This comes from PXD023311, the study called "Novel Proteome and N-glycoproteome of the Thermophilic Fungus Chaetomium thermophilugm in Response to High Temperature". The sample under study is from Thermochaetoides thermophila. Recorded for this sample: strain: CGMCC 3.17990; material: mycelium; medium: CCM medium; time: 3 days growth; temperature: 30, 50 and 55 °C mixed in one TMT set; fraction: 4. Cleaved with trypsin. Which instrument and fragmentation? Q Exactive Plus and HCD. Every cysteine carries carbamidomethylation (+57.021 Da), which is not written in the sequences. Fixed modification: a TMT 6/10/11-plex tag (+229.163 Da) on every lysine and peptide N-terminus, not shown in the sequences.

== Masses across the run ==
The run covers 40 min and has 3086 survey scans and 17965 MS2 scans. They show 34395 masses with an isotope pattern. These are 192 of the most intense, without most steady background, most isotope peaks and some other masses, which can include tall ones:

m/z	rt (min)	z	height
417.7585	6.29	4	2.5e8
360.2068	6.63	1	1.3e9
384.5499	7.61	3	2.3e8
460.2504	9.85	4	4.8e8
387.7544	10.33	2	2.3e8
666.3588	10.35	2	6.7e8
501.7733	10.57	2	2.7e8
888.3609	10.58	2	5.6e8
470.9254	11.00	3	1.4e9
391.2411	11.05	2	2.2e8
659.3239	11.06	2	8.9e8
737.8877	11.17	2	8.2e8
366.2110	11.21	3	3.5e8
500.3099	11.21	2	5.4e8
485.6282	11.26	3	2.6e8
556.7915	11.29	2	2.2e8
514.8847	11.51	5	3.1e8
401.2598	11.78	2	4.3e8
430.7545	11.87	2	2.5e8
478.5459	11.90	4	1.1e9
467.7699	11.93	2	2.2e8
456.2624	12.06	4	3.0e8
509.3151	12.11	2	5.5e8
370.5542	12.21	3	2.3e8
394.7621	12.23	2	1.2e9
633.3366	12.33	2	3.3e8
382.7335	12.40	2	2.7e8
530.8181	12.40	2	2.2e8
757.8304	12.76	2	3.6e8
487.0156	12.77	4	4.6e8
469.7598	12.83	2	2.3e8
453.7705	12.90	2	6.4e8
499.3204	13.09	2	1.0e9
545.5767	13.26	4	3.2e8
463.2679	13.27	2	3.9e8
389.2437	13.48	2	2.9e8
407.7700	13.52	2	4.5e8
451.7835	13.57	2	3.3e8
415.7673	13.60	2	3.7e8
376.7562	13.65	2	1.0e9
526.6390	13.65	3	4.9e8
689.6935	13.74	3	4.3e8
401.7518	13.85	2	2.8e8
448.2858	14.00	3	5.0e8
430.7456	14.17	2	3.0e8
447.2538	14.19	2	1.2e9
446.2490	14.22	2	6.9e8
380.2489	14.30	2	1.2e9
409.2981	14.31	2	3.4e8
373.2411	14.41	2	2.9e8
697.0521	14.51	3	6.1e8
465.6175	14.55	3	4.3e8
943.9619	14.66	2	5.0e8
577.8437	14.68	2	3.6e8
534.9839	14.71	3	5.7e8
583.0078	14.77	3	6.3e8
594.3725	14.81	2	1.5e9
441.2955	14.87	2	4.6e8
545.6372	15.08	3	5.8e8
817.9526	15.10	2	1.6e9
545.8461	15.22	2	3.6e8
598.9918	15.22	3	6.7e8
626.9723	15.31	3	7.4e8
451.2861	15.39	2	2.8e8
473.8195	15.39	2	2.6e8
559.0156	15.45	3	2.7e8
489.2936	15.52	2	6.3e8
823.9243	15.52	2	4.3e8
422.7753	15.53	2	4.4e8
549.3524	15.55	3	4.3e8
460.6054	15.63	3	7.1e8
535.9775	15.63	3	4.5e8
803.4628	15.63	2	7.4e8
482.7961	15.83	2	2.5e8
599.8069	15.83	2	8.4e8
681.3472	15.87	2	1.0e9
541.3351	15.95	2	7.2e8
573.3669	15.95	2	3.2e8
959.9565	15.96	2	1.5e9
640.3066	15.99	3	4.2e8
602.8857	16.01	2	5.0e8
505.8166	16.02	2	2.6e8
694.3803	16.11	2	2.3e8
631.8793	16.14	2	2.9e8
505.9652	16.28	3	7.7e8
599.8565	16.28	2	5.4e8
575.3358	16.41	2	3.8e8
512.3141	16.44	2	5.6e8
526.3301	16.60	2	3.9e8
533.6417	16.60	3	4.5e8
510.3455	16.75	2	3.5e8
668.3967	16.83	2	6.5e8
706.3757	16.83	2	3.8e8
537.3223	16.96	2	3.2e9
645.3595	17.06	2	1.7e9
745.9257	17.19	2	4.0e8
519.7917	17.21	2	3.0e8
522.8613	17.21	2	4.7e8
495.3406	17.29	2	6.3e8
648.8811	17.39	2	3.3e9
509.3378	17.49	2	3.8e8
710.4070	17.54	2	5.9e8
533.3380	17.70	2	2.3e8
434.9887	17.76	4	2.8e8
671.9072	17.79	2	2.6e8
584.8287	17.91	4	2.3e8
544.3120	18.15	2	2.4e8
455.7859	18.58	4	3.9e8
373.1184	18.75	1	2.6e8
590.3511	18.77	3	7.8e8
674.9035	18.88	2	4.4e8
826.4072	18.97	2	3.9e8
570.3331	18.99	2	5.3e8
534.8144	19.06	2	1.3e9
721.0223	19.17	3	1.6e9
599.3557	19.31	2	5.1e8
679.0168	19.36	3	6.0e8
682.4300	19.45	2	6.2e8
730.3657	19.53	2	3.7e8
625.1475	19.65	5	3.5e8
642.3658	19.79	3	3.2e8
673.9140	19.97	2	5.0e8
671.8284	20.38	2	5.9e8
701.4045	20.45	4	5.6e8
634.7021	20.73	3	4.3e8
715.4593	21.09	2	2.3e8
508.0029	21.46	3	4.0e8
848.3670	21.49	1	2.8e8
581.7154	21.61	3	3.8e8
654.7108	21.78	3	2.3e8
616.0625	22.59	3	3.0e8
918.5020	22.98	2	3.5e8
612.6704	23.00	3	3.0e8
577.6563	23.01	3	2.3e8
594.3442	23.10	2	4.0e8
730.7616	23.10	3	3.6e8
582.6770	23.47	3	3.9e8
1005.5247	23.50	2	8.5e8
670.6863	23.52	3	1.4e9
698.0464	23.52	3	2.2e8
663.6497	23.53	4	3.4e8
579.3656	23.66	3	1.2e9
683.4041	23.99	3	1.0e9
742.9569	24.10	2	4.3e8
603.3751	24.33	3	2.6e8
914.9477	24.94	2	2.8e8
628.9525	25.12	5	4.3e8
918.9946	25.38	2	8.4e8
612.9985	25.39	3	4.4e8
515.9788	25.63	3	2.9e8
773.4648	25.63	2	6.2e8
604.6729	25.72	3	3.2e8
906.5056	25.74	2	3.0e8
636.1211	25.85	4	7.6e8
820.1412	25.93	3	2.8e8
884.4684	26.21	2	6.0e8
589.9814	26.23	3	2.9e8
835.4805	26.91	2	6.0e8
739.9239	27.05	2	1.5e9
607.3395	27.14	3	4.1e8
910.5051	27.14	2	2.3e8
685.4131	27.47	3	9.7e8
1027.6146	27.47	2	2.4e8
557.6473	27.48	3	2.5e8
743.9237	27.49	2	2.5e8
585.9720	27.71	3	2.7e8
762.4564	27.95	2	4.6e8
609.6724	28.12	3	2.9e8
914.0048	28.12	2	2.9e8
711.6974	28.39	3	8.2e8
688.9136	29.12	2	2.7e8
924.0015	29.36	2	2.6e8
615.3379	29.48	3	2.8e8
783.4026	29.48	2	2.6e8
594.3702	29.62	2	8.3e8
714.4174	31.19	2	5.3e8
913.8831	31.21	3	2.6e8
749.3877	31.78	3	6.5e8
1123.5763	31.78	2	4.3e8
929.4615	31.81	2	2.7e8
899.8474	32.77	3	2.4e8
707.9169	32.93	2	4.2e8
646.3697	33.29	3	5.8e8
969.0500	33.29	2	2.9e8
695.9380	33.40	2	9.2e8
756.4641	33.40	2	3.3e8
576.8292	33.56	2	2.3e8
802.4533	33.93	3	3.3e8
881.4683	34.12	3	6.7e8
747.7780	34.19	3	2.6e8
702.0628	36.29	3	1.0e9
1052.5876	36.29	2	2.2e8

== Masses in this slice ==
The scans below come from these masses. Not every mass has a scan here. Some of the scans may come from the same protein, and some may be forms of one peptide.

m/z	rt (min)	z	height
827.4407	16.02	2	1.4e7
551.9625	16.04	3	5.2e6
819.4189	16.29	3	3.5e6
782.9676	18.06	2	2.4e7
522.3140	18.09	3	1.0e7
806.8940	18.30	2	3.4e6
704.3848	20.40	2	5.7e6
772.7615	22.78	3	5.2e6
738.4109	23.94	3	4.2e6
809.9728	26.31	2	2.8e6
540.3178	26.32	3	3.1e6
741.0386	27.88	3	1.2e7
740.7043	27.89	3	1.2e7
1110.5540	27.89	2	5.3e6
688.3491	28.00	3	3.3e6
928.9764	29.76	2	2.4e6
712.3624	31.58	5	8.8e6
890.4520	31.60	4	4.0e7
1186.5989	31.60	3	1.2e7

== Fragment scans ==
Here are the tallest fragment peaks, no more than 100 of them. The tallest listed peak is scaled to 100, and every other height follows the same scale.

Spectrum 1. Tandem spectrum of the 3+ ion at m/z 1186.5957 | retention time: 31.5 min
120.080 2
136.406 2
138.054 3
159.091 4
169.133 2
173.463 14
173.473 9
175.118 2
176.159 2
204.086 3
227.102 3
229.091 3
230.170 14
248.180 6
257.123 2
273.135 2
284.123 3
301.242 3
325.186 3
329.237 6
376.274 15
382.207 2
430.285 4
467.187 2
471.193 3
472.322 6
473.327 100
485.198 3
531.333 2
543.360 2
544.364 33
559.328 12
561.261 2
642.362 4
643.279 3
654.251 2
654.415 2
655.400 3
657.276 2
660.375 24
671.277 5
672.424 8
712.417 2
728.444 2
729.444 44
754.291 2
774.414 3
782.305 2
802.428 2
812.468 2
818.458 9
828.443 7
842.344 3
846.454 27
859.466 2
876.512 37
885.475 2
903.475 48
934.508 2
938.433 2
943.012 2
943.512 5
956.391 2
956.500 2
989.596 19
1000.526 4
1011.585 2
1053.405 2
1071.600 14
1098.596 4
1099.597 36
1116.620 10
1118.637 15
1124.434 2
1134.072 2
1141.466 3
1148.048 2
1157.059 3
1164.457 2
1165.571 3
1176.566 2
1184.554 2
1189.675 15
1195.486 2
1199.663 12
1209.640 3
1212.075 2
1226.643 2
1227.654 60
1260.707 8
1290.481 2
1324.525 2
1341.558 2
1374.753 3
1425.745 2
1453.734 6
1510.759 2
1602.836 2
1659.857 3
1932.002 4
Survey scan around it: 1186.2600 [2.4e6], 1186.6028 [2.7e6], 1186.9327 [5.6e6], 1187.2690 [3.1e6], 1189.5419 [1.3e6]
Putative peptide: VTETWGPVQPEGSNWGNNNAAELFGQAPK picked at isotope +1
Probability: 0.98
Other contenders: none close
Protein: N-acetyltransferase-like protein (CTHT_0055410, G0SC02, Chaetomium thermophilum)
Identified fragments:
473.33 y2
1227.65 b9
903.48 b6
729.44 y5
876.51 y6
1099.60 b8
544.36 y3
846.45 b5
660.38 b4
989.60 y7
376.27 y1
1189.68 y9
1118.64 y8
1071.60 a8
230.17 whole tag
1199.66 a9
559.33 b3
818.46 a5
672.42 y4
1260.71 y10
828.44 b5-18
329.24 b1
671.28 int PEGSNW
1000.53 b7
159.09 imm(W)
430.29 b2
642.36 b4-18
1157.06 y20-17^2
485.20 int PEGSN
325.19 int PVQ
1374.75 y11
1165.57 y20^2
655.40 y4-17
1209.64 b9-18
301.24 a1
284.12 int PEG
227.10 int PE
229.09 int NN
1659.86 y14
654.42 y4-18
382.21 int GPVQ
1602.84 y13
1510.76 b12
712.42 y5-17
257.12 int NAA
531.33 a3
120.08 imm(F)

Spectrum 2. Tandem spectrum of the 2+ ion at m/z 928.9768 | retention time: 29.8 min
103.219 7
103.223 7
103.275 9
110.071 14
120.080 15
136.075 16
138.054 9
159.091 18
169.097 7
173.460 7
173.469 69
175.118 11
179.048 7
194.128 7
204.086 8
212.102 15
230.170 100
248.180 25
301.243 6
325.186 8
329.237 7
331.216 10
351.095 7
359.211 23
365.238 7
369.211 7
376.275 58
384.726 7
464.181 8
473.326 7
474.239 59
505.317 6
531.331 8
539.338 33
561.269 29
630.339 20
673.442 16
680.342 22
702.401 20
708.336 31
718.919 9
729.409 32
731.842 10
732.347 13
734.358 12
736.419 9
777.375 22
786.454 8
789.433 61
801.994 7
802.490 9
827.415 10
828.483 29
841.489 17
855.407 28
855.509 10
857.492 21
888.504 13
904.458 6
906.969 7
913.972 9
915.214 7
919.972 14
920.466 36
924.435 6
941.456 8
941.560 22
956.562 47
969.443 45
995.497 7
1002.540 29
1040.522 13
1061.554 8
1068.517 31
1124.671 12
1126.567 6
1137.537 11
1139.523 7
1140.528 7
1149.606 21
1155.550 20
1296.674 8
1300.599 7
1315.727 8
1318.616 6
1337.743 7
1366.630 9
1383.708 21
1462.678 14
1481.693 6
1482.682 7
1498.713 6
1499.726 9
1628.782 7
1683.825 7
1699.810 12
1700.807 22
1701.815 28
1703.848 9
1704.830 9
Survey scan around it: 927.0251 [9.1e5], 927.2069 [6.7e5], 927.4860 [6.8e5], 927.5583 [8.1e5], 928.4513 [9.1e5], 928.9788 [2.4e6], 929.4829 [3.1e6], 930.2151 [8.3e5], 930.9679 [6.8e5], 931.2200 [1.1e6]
Putative peptide: EDSFFNVSYYK
Probability: 0.99
Other contenders: none close
Protein: NADH-ubiquinone oxidoreductase chain 4 (CTHT_m000480, G1DJA7, Chaetomium thermophilum)
Identified fragments:
230.17 whole tag
789.43 y4
474.24 b2
376.28 y1
969.44 b6
920.47 p-17^2
539.34 y2
708.34 b4
1068.52 b7
561.27 b3
1002.54 y6
855.41 b5
359.21 b1
680.34 a4
1383.71 y9
1149.61 y7
1155.55 b8
702.40 y3
136.08 imm(Y)
120.08 imm(F)
919.97 p-18^2
888.50 y5
1040.52 a7
1137.54 b8-18
827.42 a5
331.22 a1
941.46 a6
1296.67 y8
1300.60 b9-18
1318.62 b9
1481.69 b10

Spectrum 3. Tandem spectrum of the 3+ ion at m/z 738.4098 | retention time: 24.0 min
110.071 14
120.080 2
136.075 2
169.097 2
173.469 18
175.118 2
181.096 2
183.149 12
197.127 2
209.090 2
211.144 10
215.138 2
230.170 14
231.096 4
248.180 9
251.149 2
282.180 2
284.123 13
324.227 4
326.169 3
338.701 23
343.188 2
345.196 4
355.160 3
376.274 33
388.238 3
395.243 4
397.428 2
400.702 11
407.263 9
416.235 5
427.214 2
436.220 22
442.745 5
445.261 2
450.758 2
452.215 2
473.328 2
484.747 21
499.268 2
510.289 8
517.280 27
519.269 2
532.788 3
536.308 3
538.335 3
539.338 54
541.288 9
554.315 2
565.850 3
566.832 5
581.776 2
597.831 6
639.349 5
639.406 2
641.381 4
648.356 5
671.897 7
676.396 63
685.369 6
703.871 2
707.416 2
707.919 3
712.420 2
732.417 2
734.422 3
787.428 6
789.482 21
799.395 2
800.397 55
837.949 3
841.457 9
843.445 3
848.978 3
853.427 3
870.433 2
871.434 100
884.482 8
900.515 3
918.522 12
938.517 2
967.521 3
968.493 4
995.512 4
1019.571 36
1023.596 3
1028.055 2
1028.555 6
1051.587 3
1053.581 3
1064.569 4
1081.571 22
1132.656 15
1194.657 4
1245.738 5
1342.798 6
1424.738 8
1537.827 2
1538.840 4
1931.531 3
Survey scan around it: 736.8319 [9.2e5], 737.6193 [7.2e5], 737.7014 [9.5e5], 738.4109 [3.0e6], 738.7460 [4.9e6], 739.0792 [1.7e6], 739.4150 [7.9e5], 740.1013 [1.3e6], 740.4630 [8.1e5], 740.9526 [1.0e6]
Putative peptide: DATPADAPIITEIHYK
Probability: 0.99
Other contenders: none close
Protein: N-acetyltransferase-like protein (CTHT_0055410, G0SC02, Chaetomium thermophilum)
Identified fragments:
871.43 b7
676.40 y3
800.40 b6
539.34 y2
1019.57 y6
376.27 y1
517.28 b3
338.70 y3^2
1081.57 b9
789.48 y4
1132.66 y7
230.17 whole tag
110.07 imm(H)
284.12 int PAD
183.15 int PI-28
918.52 y5
211.14 int PI
1424.74 b12
510.29 y6^2
671.90 y9^2
685.37 b5
1342.80 y9
1245.74 y8
566.83 y7^2
416.24 b2
345.20 b1
395.24 y4^2
968.49 b8
1194.66 b10
231.10 int TE
324.23 int PII
355.16 int PADA
1053.58 a9
848.98 y13^2
900.52 y5-18
843.45 a7
837.95 b14^2
853.43 b7-18
707.92 y10^2 M+1
388.24 a2
197.13 int IT-18
554.32 int PIITE
215.14 int IT
499.27 b3-18
707.42 y10^2
450.76 y5-18^2
136.08 imm(Y)
169.10 int PA
282.18 int API
452.22 int PADAP
251.15 int IH
1537.83 b13

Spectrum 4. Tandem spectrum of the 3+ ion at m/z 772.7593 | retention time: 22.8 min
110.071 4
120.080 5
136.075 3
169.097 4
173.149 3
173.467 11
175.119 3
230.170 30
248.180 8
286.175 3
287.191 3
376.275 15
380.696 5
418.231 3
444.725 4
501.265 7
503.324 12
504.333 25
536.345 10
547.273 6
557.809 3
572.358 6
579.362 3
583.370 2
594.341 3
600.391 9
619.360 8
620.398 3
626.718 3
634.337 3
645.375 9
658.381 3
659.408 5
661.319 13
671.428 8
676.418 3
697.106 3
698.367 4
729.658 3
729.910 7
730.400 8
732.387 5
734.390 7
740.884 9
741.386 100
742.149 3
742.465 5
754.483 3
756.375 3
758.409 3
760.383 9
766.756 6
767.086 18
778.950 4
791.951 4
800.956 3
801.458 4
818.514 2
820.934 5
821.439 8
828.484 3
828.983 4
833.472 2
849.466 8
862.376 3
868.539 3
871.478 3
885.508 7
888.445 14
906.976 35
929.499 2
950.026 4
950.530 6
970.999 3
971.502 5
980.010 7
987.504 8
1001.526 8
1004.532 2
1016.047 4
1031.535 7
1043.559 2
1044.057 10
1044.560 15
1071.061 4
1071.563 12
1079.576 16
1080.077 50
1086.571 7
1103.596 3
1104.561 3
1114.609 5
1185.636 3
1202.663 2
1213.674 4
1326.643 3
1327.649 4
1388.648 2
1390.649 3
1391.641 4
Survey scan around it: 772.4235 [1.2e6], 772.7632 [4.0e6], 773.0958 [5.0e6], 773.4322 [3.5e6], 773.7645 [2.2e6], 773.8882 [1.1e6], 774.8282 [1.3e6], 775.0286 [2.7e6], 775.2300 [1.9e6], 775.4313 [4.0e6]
Putative peptide: GMENVQLLVVNRDDQK
Probability: 0.99
Other contenders: none close
Protein: Alpha-aminoadipate reductase (CTHT_0055440, G0SC05, Chaetomium thermophilum)
Identified fragments:
906.98 b14^2
230.17 whole tag
504.33 y2
767.09 p-17^3
376.28 y1
888.45 b6
661.32 b4
760.38 b5
619.36 y3
987.50 y6-17
849.47 b13^2
1001.53 b7
885.51 y13^2
734.39 y4
1086.57 y7-17
547.27 b3
950.53 y14^2 M+1
766.76 p-18^3
1114.61 b8
732.39 a5
971.50 b15^2 M+1
778.95 y11^2
791.95 b12^2
1213.67 b9
828.98 y12^2 M+1
950.03 y14^2
1185.64 y8-17
658.38 y9^2
1103.60 y7
287.19 b1
418.23 b2
828.48 y12^2
971.00 b15^2
1004.53 y6
1202.66 y8

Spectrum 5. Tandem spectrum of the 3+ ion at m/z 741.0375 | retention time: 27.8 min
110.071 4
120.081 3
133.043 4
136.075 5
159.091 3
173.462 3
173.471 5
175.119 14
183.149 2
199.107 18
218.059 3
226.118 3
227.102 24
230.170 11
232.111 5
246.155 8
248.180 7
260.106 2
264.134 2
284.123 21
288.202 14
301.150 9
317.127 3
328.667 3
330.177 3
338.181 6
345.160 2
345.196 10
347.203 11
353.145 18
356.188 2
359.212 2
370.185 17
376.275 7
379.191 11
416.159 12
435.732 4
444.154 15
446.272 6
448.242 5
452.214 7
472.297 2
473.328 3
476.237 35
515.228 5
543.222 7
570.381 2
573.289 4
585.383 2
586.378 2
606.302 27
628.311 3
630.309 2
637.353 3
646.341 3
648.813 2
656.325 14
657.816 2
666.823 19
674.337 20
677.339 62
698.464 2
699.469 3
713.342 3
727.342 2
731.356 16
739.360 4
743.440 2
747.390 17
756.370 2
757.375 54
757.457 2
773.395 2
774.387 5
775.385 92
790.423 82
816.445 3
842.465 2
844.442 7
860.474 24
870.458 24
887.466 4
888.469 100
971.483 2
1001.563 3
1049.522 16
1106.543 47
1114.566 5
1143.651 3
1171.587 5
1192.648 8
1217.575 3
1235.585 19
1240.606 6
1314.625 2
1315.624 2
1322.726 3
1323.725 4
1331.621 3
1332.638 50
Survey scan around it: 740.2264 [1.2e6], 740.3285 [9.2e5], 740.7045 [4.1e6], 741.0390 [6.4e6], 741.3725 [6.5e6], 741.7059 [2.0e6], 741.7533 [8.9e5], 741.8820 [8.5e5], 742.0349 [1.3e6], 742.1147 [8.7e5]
Putative peptide: DMPTTLPEGCVLACVTAR picked at isotope +1
Probability: 0.99
Other contenders: none close
Protein: Porphobilinogen deaminase (CTHT_0027800, G0S786, Chaetomium thermophilum)
Identified fragments:
888.47 b6
775.39 b5
790.42 y7
677.34 y6
757.38 b5-18
1332.64 y12
1106.54 y10
476.24 b2
606.30 y5
870.46 b6-18
860.47 a6
227.10 int PE
284.12 int PEG
674.34 b4
1235.59 y11
666.82 y12^2
199.11 int PT
747.39 a5
1049.52 y9
444.15 int PEGC
656.33 b4-18
175.12 y1
347.20 y3
230.17 whole tag
345.20 b1
246.16 y2
543.22 int PEGCV
446.27 y4
448.24 a2
1114.57 b8
1171.59 b9
232.11 int CV-28
133.04 imm(C(cam))
573.29 b3
1331.62 b10
646.34 a4
218.06 int GC
317.13 int GCV
330.18 y3-17
1217.58 y11-18
657.82 y12-18^2
260.11 int CV
773.40 y7-17
345.16 int LAC
1315.62 y12-18 M+1
1314.63 y12-18

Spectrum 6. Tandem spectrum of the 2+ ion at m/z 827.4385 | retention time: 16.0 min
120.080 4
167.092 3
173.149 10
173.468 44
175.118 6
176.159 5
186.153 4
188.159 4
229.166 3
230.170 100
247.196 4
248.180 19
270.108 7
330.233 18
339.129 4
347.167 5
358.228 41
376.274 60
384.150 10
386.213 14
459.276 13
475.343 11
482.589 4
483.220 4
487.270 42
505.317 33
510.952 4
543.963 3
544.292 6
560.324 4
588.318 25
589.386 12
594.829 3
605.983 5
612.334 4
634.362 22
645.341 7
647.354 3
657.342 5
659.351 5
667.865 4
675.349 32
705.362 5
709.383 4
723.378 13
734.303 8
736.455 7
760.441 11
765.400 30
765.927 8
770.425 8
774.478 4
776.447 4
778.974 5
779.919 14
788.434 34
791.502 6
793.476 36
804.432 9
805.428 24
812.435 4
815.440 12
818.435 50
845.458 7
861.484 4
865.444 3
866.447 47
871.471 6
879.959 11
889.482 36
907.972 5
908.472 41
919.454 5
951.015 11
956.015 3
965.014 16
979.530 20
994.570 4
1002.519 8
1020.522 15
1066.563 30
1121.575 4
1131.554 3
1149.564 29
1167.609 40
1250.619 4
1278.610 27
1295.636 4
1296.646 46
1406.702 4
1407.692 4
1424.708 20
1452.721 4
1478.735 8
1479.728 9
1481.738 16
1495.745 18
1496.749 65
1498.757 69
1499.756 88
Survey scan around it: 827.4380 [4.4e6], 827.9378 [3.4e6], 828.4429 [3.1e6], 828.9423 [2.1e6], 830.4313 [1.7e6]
Putative peptide: QETSLTMEEK
Probability: 0.99
Other contenders: none close
Protein: Putative rho-GTPase-activating protein (CTHT_0029220, G0S834, Chaetomium thermophilum)
Identified fragments:
230.17 whole tag
376.27 y1
818.44 p-18^2
866.45 y5
1296.65 y9
487.27 b2
358.23 b1
1167.61 y8
889.48 b6
788.43 b5
505.32 y2
675.35 b4
1066.56 y7
765.40 y4
1149.56 b8
1278.61 b9
588.32 b3
634.36 y3
979.53 y6
330.23 a1
1020.52 b7
459.28 a2
760.44 a5
770.43 b5-18
1002.52 b7-18
871.47 b6-18
657.34 b4-18
1250.62 a9
1121.58 a8
560.32 a3
861.48 a6
647.35 a4
1131.55 b8-18

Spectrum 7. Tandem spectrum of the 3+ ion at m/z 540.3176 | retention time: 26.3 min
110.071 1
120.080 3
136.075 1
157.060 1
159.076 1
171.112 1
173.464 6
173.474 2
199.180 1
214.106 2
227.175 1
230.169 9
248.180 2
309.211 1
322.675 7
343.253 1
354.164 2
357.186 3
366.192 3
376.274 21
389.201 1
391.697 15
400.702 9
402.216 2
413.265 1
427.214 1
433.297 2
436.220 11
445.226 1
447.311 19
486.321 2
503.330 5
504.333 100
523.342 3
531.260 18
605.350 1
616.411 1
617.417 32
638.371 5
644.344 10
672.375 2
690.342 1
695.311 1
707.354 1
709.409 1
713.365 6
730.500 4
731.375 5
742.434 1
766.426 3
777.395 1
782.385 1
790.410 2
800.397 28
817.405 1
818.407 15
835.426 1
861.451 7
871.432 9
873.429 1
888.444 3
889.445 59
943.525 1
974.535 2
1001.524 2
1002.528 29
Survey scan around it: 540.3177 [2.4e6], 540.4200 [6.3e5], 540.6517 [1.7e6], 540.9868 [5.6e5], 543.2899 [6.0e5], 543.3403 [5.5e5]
Putative peptide: GDELSSALLGAK
Probability: 0.99
Other contenders: none close
Protein: Oxidoreductase-like protein (CTHT_0050220, G0SBG8, Chaetomium thermophilum)
Identified fragments:
504.33 y3
889.45 b7
617.42 y4
1002.53 b8
800.40 b6-18
376.27 y1
447.31 y2
531.26 b3
818.41 b6
644.34 b4
871.43 b7-18
230.17 whole tag
861.45 a7
713.37 b5-18
731.38 b5
730.50 y5
974.54 a8
402.22 b2
486.32 y3-18
790.41 a6
171.11 int LG
227.18 int LL
309.21 y4^2
199.18 int LL-28
159.08 int SA

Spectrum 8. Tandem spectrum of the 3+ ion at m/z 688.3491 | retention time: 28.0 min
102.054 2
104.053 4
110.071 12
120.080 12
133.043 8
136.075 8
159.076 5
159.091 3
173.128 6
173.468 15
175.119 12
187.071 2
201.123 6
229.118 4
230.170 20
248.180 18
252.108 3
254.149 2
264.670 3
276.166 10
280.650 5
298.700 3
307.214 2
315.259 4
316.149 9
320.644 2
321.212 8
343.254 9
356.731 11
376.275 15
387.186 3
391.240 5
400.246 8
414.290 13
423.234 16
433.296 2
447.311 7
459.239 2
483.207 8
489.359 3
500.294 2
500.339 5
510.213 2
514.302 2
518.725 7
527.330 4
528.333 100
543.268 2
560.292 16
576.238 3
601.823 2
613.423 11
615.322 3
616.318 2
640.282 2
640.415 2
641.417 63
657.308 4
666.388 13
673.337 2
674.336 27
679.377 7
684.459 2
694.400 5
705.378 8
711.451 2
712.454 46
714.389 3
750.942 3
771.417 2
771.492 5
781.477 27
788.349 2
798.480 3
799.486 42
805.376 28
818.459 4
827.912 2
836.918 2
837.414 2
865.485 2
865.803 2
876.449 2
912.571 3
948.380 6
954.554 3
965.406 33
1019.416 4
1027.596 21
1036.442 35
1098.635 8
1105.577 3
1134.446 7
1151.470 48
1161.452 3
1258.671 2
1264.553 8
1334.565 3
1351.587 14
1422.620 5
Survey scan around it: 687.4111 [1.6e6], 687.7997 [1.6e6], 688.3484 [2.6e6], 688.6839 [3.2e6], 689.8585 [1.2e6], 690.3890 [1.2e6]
Putative peptide: LANIASLDACMNHFTR
Probability: 0.99
Other contenders: none close
Protein: Putative rho-GTPase-activating protein (CTHT_0029220, G0S834, Chaetomium thermophilum)
Identified fragments:
528.33 b3
641.42 b4
1151.47 y9
712.45 b5
799.49 b6
1036.44 y8
965.41 y7
805.38 y6
781.48 b6-18
674.34 y5
1027.60 b8
230.17 whole tag
423.23 y3
560.29 y4
1351.59 y11
414.29 b2
120.08 imm(F)
110.07 imm(H)
175.12 y1
613.42 a4
276.17 y2
343.25 b1
316.15 int SLD
483.21 y7^2
133.04 imm(C(cam))
1264.55 y10
1098.64 b9
518.73 y8^2
1134.45 y9-17
201.12 int SL
173.13 int SL-28
948.38 y7-17
771.49 a6
1422.62 y12
500.34 a3
159.08 int AS
280.65 y4^2
229.12 int LD
1019.42 y8-17
315.26 a1
657.31 y5-17
104.05 imm(M)
576.24 y9^2
912.57 b7
1334.57 y11-17
387.19 int ASLD
252.11 int NH
510.21 y8-17^2
788.35 y6-17
187.07 int DA
684.46 a5
1258.67 b10
543.27 y4-17

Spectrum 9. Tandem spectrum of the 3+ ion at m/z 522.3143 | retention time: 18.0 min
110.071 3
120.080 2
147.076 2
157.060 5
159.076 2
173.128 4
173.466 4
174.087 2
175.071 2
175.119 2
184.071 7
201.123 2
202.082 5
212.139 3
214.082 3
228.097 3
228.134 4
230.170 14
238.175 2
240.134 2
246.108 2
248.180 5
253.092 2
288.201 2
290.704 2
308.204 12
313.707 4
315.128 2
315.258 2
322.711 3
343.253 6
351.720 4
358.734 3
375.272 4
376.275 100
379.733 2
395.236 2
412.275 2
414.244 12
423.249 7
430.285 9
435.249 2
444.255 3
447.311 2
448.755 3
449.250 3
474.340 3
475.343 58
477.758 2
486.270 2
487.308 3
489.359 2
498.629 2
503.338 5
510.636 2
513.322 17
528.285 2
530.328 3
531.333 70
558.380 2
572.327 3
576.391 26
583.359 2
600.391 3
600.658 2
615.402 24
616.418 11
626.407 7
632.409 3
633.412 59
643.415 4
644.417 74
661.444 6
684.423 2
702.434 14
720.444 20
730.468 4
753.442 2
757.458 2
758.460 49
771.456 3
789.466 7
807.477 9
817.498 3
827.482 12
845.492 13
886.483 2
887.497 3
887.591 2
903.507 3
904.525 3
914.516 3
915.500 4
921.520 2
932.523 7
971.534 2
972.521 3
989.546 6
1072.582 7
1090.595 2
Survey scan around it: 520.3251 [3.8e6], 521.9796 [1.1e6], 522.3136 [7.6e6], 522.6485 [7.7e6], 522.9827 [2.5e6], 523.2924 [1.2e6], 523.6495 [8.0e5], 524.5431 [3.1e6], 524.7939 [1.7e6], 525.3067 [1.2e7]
Putative peptide: LSTLNSSGTVK
Probability: 0.99
Other contenders: none close
Protein: Putative rho-GTPase-activating protein (CTHT_0029220, G0S834, Chaetomium thermophilum)
Identified fragments:
376.28 y1
644.42 b4
531.33 b3
633.41 y4
475.34 y2
758.46 b5
576.39 y3
615.40 y4-18
720.44 y5
513.32 b3-18
702.43 y5-18
230.17 whole tag
845.49 b6
308.20 y4-18^2
827.48 b6-18
616.42 a4
807.48 y6
430.29 b2
1072.58 b9-18
789.47 y6-18
932.52 b7
184.07 int NS-18
626.41 b4-18
989.55 b8
343.25 b1
202.08 int NS
157.06 int SS-18
503.34 a3
173.13 int TV-28
730.47 a5
228.13 int LN
915.50 b7-17
351.72 y5-18^2
817.50 a6
904.53 a7
914.52 b7-18
903.51 y7-18
972.52 b8-17
228.10 int SGT-18
174.09 int NS-28
315.26 a1
1090.60 b9
395.24 y6-18^2
558.38 y3-18
921.52 y7
159.08 int GT
412.28 b2-18
201.12 int TV
246.11 int SGT
175.07 int SS
147.08 int SS-28
971.53 b8-18
238.18 y2^2

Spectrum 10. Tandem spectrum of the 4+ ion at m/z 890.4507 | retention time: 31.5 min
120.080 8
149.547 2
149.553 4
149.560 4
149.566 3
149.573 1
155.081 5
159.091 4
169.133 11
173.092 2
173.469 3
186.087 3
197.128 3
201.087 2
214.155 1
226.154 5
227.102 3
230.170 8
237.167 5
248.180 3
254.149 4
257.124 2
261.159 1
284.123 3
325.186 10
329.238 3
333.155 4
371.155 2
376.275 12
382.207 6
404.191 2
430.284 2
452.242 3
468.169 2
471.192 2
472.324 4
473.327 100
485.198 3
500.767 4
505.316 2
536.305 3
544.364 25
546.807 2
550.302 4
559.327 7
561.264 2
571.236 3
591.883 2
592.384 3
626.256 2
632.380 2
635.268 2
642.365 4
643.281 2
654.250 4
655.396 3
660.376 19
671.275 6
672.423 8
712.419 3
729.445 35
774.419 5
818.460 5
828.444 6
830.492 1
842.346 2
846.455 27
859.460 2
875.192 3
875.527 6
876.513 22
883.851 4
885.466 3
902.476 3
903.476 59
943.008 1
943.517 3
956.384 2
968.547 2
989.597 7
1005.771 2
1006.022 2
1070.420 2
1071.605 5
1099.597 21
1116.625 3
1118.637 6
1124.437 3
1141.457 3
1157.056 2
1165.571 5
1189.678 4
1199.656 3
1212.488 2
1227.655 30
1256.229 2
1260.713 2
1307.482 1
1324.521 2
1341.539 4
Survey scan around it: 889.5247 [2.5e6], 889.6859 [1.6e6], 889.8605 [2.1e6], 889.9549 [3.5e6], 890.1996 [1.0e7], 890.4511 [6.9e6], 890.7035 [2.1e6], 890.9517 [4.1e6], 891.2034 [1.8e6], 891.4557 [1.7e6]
Putative peptide: VTETWGPVQPEGSNWGNNNAAELFGQAPK picked at isotope +2
Probability: 0.95
Other contenders: none close
Protein: N-acetyltransferase-like protein (CTHT_0055410, G0SC02, Chaetomium thermophilum)
Identified fragments:
473.33 y2
903.48 b6
729.45 y5
1227.66 b9
846.46 b5
544.36 y3
876.51 y6
1099.60 b8
660.38 b4
376.28 y1
169.13 int PV-28
325.19 int PVQ
672.42 y4
230.17 whole tag
120.08 imm(F)
989.60 y7
559.33 b3
671.28 int PEGSNW
828.44 b5-18
1118.64 y8
382.21 int GPVQ
818.46 a5
155.08 int GP
1071.61 a8
237.17 y2^2
1165.57 y20^2
159.09 imm(W)
1189.68 y9
642.37 b4-18
333.16 int FGQ
254.15 int GPV
197.13 int PV
655.40 y4-17
712.42 y5-17
1199.66 a9
284.12 int PEG
227.10 int PE
485.20 int PEGSN
186.09 int NA
329.24 b1
257.12 int NAA
430.28 b2
1260.71 y10
201.09 int AE
173.09 int AE-28
1157.06 y20-17^2
632.38 a4
371.16 int PEGS
404.19 int FGQA
261.16 int LF

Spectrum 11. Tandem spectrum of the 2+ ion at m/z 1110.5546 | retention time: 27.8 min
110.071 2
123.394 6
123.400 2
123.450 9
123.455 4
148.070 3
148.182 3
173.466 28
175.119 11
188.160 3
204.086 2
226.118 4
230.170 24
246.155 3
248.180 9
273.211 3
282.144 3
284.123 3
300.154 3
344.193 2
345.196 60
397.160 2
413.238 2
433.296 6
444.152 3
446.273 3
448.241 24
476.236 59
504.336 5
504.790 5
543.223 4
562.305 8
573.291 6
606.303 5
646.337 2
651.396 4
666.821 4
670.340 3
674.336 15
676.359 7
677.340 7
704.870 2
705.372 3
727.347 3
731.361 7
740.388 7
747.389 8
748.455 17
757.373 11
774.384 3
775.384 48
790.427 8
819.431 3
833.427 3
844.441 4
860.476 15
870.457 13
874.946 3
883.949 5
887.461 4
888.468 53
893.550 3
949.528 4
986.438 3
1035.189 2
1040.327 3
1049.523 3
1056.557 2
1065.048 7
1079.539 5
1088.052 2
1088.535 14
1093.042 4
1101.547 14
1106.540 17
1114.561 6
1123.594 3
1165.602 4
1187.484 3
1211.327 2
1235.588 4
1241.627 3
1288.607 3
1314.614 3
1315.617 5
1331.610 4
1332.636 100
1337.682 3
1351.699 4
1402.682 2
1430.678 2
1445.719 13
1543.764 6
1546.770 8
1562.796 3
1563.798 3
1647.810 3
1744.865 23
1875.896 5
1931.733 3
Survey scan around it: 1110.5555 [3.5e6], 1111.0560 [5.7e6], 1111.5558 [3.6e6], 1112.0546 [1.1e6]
Putative peptide: DMPTTLPEGCVLACVTAR
Probability: 0.99
Other contenders: none close
Protein: Porphobilinogen deaminase (CTHT_0027800, G0S786, Chaetomium thermophilum)
Identified fragments:
1332.64 y12
345.20 b1
476.24 b2
888.47 b6
775.38 b5
448.24 a2
230.17 whole tag
1744.87 y16
1106.54 y10
674.34 b4
860.48 a6
1101.55 p-18^2
1088.54 y10-18
870.46 b6-18
1445.72 y13
757.37 b5-18
175.12 y1
1546.77 y14
790.43 y7
747.39 a5
677.34 y6
1543.76 b12
573.29 b3
1114.56 b8
1315.62 y12-17
606.30 y5
1875.90 y17
1331.61 b10
666.82 y12^2
1235.59 y11
543.22 int PEGCV
1314.61 y12-18
300.15 int PTT
284.12 int PEG
1049.52 y9
1647.81 y15
446.27 y4
246.16 y2
282.14 int PTT-18
444.15 int PEGC
646.34 a4
413.24 int PTTL
1402.68 a11
1430.68 b11

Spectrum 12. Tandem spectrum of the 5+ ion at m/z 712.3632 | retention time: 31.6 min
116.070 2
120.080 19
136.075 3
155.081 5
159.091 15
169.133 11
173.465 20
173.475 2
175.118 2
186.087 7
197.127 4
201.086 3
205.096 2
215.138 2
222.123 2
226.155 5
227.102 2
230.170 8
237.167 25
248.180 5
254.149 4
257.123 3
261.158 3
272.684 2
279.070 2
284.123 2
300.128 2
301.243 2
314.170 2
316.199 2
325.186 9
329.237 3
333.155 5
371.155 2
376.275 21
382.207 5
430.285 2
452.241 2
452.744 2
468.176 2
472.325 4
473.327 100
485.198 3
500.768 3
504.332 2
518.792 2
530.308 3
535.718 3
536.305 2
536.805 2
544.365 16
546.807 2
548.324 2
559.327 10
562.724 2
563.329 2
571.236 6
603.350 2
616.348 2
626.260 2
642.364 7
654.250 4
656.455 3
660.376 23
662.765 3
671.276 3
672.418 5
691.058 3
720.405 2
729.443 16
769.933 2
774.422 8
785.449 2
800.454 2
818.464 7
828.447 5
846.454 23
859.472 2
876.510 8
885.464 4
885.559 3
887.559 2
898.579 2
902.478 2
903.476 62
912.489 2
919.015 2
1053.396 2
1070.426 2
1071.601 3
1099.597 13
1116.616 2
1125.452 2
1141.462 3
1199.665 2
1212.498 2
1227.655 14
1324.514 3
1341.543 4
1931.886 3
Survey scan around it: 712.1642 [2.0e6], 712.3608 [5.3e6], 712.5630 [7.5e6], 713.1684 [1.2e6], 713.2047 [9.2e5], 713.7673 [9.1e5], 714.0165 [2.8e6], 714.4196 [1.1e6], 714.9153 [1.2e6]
Putative peptide: VTETWGPVQPEGSNWGNNNAAELFGQAPK picked at isotope +1
Probability: 0.90
Other contenders: none close
Protein: N-acetyltransferase-like protein (CTHT_0055410, G0SC02, Chaetomium thermophilum)
Identified fragments:
473.33 y2
903.48 b6
237.17 y2^2
660.38 b4
846.45 b5
376.28 y1
120.08 imm(F)
544.37 y3
729.44 y5
159.09 imm(W)
1227.66 b9
1099.60 b8
169.13 int PV-28
559.33 b3
325.19 int PVQ
230.17 whole tag
876.51 y6
186.09 int NA
818.46 a5
642.36 b4-18
155.08 int GP
828.45 b5-18
382.21 int GPVQ
333.16 int FGQ
672.42 y4
197.13 int PV
254.15 int GPV
885.46 b6-18
1071.60 a8
671.28 int PEGSNW
257.12 int NAA
485.20 int PEGSN
329.24 b1
201.09 int AE
261.16 int LF
1199.67 a9
314.17 int AEL
227.10 int PE
205.10 int FG
371.16 int PEGS
272.68 y3^2
300.13 int NNA
430.29 b2
284.12 int PEG
301.24 a1

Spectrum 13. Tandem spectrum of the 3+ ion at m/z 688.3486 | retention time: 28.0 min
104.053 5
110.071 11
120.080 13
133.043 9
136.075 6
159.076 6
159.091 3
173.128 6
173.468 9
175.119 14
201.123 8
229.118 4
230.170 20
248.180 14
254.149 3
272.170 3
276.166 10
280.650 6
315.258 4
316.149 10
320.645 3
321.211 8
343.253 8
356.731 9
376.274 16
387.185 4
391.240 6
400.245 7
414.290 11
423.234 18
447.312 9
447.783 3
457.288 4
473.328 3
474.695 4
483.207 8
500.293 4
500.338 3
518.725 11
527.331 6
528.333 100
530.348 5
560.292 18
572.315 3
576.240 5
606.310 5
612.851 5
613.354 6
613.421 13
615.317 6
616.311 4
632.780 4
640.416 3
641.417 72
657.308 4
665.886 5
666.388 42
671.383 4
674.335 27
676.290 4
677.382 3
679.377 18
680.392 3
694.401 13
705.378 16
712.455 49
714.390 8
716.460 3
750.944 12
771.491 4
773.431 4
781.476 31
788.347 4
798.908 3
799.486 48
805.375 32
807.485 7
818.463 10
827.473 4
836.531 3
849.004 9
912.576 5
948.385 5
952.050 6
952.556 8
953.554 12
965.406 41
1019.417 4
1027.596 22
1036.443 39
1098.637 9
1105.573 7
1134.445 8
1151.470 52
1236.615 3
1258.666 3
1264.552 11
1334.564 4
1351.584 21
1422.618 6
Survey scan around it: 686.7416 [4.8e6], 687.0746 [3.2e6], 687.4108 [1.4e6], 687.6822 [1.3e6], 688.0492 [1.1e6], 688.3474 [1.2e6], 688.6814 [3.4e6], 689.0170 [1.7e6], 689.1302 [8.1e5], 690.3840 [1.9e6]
The same precursor as scan 8 and at about the same time. Recurring here: scan 8's y7^2, y8, y8^2, y9, y9^2, y10, y11 and y12.
Putative peptide: LANIASLDACMNHFTR
Probability: 0.99
Other contenders: none close
Protein: Putative rho-GTPase-activating protein (CTHT_0029220, G0S834, Chaetomium thermophilum)
Identified fragments:
528.33 b3
641.42 b4
1151.47 y9
712.46 b5
799.49 b6
965.41 y7
1036.44 y8
805.38 y6
781.48 b6-18
674.34 y5
1027.60 b8
1351.58 y11
230.17 whole tag
423.23 y3
560.29 y4
175.12 y1
613.42 a4
120.08 imm(F)
110.07 imm(H)
1264.55 y10
414.29 b2
518.73 y8^2
276.17 y2
316.15 int SLD
1098.64 b9
133.04 imm(C(cam))
343.25 b1
1134.45 y9-17
483.21 y7^2
201.12 int SL
173.13 int SL-28
159.08 int AS
1422.62 y12
280.65 y4^2
948.39 y7-17
912.58 b7
576.24 y9^2
104.05 imm(M)
229.12 int LD
1334.56 y11-17
387.19 int ASLD
771.49 a6
315.26 a1
788.35 y6-17
676.29 y11^2
1019.42 y8-17
632.78 y10^2
657.31 y5-17
474.70 y7-17^2
500.34 a3
1258.67 b10

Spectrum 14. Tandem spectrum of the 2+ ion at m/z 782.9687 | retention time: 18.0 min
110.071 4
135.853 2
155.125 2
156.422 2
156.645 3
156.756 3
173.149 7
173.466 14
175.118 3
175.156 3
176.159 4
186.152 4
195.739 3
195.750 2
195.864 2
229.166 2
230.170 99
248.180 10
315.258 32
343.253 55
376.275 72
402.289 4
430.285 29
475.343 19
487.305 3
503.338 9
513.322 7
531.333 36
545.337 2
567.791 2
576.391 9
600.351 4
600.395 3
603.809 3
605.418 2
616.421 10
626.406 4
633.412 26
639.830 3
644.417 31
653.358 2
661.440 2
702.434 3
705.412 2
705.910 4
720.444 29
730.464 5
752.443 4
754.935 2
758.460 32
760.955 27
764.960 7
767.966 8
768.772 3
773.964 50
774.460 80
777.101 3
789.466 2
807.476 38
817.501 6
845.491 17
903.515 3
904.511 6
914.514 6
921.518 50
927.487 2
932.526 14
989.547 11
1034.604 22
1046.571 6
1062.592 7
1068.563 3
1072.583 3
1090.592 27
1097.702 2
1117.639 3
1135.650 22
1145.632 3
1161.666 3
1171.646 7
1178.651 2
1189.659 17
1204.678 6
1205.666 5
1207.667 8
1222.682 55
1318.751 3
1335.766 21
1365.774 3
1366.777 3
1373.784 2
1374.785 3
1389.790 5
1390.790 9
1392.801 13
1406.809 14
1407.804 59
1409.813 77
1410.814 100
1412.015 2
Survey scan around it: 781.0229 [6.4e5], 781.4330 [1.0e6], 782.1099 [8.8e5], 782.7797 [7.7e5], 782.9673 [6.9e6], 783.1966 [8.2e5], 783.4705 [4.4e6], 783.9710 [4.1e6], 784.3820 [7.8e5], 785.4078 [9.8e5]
Same neutral mass as scan 9, in a different charge state and at about the same time. The peaks in common include scan 9's b9, y1, y2, y3, y4, y5, y6 and y7.
Putative peptide: LSTLNSSGTVK
Probability: 0.99
Other contenders: none close
Protein: Putative rho-GTPase-activating protein (CTHT_0029220, G0S834, Chaetomium thermophilum)
Identified fragments:
230.17 whole tag
774.46 p-17^2
376.28 y1
1222.68 y10
343.25 b1
921.52 y7
773.96 p-18^2
807.48 y6
531.33 b3
315.26 a1
758.46 b5
644.42 b4
430.29 b2
720.44 y5
1090.59 b9
633.41 y4
1034.60 y8
1135.65 y9
475.34 y2
845.49 b6
1189.66 b10
932.53 b7
989.55 b8
616.42 a4
503.34 a3
576.39 y3
1062.59 a9
1171.65 b10-18
513.32 b3-18
817.50 a6
1204.68 y10-18
914.51 b7-18
730.46 a5
1205.67 y10-17
402.29 a2
626.41 b4-18
1072.58 b9-18
903.52 y7-18
1161.67 a10
702.43 y5-18
1117.64 y9-18
789.47 y6-18

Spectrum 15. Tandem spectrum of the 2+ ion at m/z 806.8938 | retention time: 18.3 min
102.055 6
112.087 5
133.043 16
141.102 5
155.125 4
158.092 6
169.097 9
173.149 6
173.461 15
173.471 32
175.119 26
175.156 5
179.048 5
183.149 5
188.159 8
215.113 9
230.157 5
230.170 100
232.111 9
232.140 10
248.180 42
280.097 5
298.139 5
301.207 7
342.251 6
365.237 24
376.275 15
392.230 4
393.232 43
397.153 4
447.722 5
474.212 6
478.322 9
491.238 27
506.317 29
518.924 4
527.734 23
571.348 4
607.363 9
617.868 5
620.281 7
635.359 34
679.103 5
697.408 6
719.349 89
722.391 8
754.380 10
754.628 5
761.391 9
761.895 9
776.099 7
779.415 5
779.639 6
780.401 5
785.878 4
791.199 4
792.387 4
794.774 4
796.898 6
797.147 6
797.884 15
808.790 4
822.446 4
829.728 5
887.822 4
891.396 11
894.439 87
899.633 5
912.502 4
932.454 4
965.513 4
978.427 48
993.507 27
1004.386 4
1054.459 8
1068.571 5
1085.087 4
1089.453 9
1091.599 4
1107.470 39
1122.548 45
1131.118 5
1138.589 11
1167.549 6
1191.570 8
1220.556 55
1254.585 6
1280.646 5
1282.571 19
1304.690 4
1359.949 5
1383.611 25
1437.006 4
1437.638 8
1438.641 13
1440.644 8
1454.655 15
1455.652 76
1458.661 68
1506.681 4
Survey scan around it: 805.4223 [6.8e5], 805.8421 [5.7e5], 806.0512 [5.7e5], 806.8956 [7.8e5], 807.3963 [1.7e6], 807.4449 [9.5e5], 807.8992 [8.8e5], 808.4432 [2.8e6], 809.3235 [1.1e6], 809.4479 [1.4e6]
Putative peptide: YLESGDVECVGR
Probability: 0.99
Other contenders: none close
Protein: Alpha-aminoadipate reductase (CTHT_0055440, G0SC05, Chaetomium thermophilum)
Identified fragments:
230.17 whole tag
719.35 y6
894.44 b6
1220.56 y11
978.43 y9
1122.55 b8
393.23 b1
1107.47 y10
635.36 b3
506.32 b2
993.51 b7
491.24 y4
175.12 y1
365.24 a1
1282.57 b9
133.04 imm(C(cam))
797.88 p-18^2
891.40 y8
232.14 y2
215.11 y2-17
478.32 a2
1089.45 y10-18
607.36 a3
722.39 b4
620.28 y5
158.09 y1-17
102.06 imm(E)
474.21 y4-17
1254.59 a9
779.42 b5
112.09 imm(R-17)
965.51 a7

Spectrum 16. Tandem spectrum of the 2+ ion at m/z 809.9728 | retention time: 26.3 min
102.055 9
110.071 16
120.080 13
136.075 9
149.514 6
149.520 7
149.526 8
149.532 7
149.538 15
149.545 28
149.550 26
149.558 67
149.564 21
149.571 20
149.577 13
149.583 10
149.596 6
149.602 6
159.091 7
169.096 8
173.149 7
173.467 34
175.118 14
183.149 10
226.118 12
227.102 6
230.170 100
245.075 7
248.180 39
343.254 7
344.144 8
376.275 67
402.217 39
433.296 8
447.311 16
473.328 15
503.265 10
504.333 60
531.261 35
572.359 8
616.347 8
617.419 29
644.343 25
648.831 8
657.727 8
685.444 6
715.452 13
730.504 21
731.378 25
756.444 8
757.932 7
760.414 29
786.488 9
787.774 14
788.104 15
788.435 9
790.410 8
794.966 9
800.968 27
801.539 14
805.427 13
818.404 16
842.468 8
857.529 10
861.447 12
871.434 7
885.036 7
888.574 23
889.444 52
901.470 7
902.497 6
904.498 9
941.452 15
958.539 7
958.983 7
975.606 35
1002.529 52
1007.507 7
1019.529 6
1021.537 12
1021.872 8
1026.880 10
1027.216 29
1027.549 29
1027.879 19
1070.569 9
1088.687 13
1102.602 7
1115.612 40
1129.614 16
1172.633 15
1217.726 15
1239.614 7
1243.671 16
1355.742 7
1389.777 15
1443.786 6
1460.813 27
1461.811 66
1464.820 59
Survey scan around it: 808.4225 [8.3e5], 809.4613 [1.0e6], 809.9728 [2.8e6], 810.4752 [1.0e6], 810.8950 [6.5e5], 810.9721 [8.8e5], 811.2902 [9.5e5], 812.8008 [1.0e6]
The same neutral mass as scan 7, in a different charge state and at about the same time. Shared peaks include that scan's b6, b7, b8, y1, y2, y3, y4 and y5.
Putative peptide: GDELSSALLGAK
Probability: 0.99
Other contenders: none close
Protein: Oxidoreductase-like protein (CTHT_0050220, G0SBG8, Chaetomium thermophilum)
Identified fragments:
230.17 whole tag
376.28 y1
504.33 y3
1002.53 b8
889.44 b7
1115.61 b9
402.22 b2
975.61 y8
531.26 b3
617.42 y4
800.97 p-18^2
644.34 b4
731.38 b5
888.57 y7
730.50 y5
818.40 b6
447.31 y2
1243.67 b11
1172.63 b10
1217.73 y10
801.54 y6
1088.69 y9
861.45 a7
503.27 a3
102.06 imm(E)
790.41 a6
616.35 a4
871.43 b7-18

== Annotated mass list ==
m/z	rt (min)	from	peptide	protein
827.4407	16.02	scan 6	QETSLTMEEK	Putative rho-GTPase-activating protein (G0S834)
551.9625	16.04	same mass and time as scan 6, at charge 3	QETSLTMEEK	Putative rho-GTPase-activating protein (G0S834)
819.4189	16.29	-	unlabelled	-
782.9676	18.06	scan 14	LSTLNSSGTVK	Putative rho-GTPase-activating protein (G0S834)
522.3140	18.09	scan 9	LSTLNSSGTVK	Putative rho-GTPase-activating protein (G0S834)
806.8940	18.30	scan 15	YLESGDVECVGR	Alpha-aminoadipate reductase (G0SC05)
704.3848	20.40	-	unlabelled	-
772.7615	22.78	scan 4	GMENVQLLVVNRDDQK	Alpha-aminoadipate reductase (G0SC05)
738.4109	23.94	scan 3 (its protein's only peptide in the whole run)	DATPADAPIITEIHYK	N-acetyltransferase-like protein (G0SC02) (rests on one peptide)
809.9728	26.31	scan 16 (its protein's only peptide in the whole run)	GDELSSALLGAK	Oxidoreductase-like protein (G0SBG8) (rests on one peptide)
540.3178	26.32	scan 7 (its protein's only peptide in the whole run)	GDELSSALLGAK	Oxidoreductase-like protein (G0SBG8) (rests on one peptide)
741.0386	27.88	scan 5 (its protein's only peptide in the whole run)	DMPTTLPEGCVLACVTAR picked at isotope +1	Porphobilinogen deaminase (G0S786) (rests on one peptide)
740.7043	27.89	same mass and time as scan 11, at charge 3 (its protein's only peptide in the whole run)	DMPTTLPEGCVLACVTAR	Porphobilinogen deaminase (G0S786) (rests on one peptide)
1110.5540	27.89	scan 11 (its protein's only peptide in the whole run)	DMPTTLPEGCVLACVTAR	Porphobilinogen deaminase (G0S786) (rests on one peptide)
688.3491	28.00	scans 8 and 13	LANIASLDACMNHFTR	Putative rho-GTPase-activating protein (G0S834)
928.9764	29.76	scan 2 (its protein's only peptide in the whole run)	EDSFFNVSYYK	NADH-ubiquinone oxidoreductase chain 4 (G1DJA7) (rests on one peptide)
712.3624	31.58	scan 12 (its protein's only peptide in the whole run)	VTETWGPVQPEGSNWGNNNAAELFGQAPK picked at isotope +1	N-acetyltransferase-like protein (G0SC02) (rests on one peptide)
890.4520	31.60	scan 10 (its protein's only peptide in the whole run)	VTETWGPVQPEGSNWGNNNAAELFGQAPK picked at isotope +2	N-acetyltransferase-like protein (G0SC02) (rests on one peptide)
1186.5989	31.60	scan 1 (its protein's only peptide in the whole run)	VTETWGPVQPEGSNWGNNNAAELFGQAPK picked at isotope +1	N-acetyltransferase-like protein (G0SC02) (rests on one peptide)

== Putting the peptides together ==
- Scans 1, 3, 10 and 12: 2 peptides of N-acetyltransferase-like protein (CTHT_0055410, G0SC02, Chaetomium thermophilum). These scans cover residues 11-26 and 209-237 of its 253 residues.
- Scans 4 and 15: 2 peptides of Alpha-aminoadipate reductase (CTHT_0055440, G0SC05, Chaetomium thermophilum). These scans cover residues 379-394 and 471-482 of its 1176 residues.
- Scans 6, 8, 9, 13 and 14: 3 peptides of Putative rho-GTPase-activating protein (CTHT_0029220, G0S834, Chaetomium thermophilum). These scans cover residues 591-606, 634-643 and 666-676 of its 899 residues.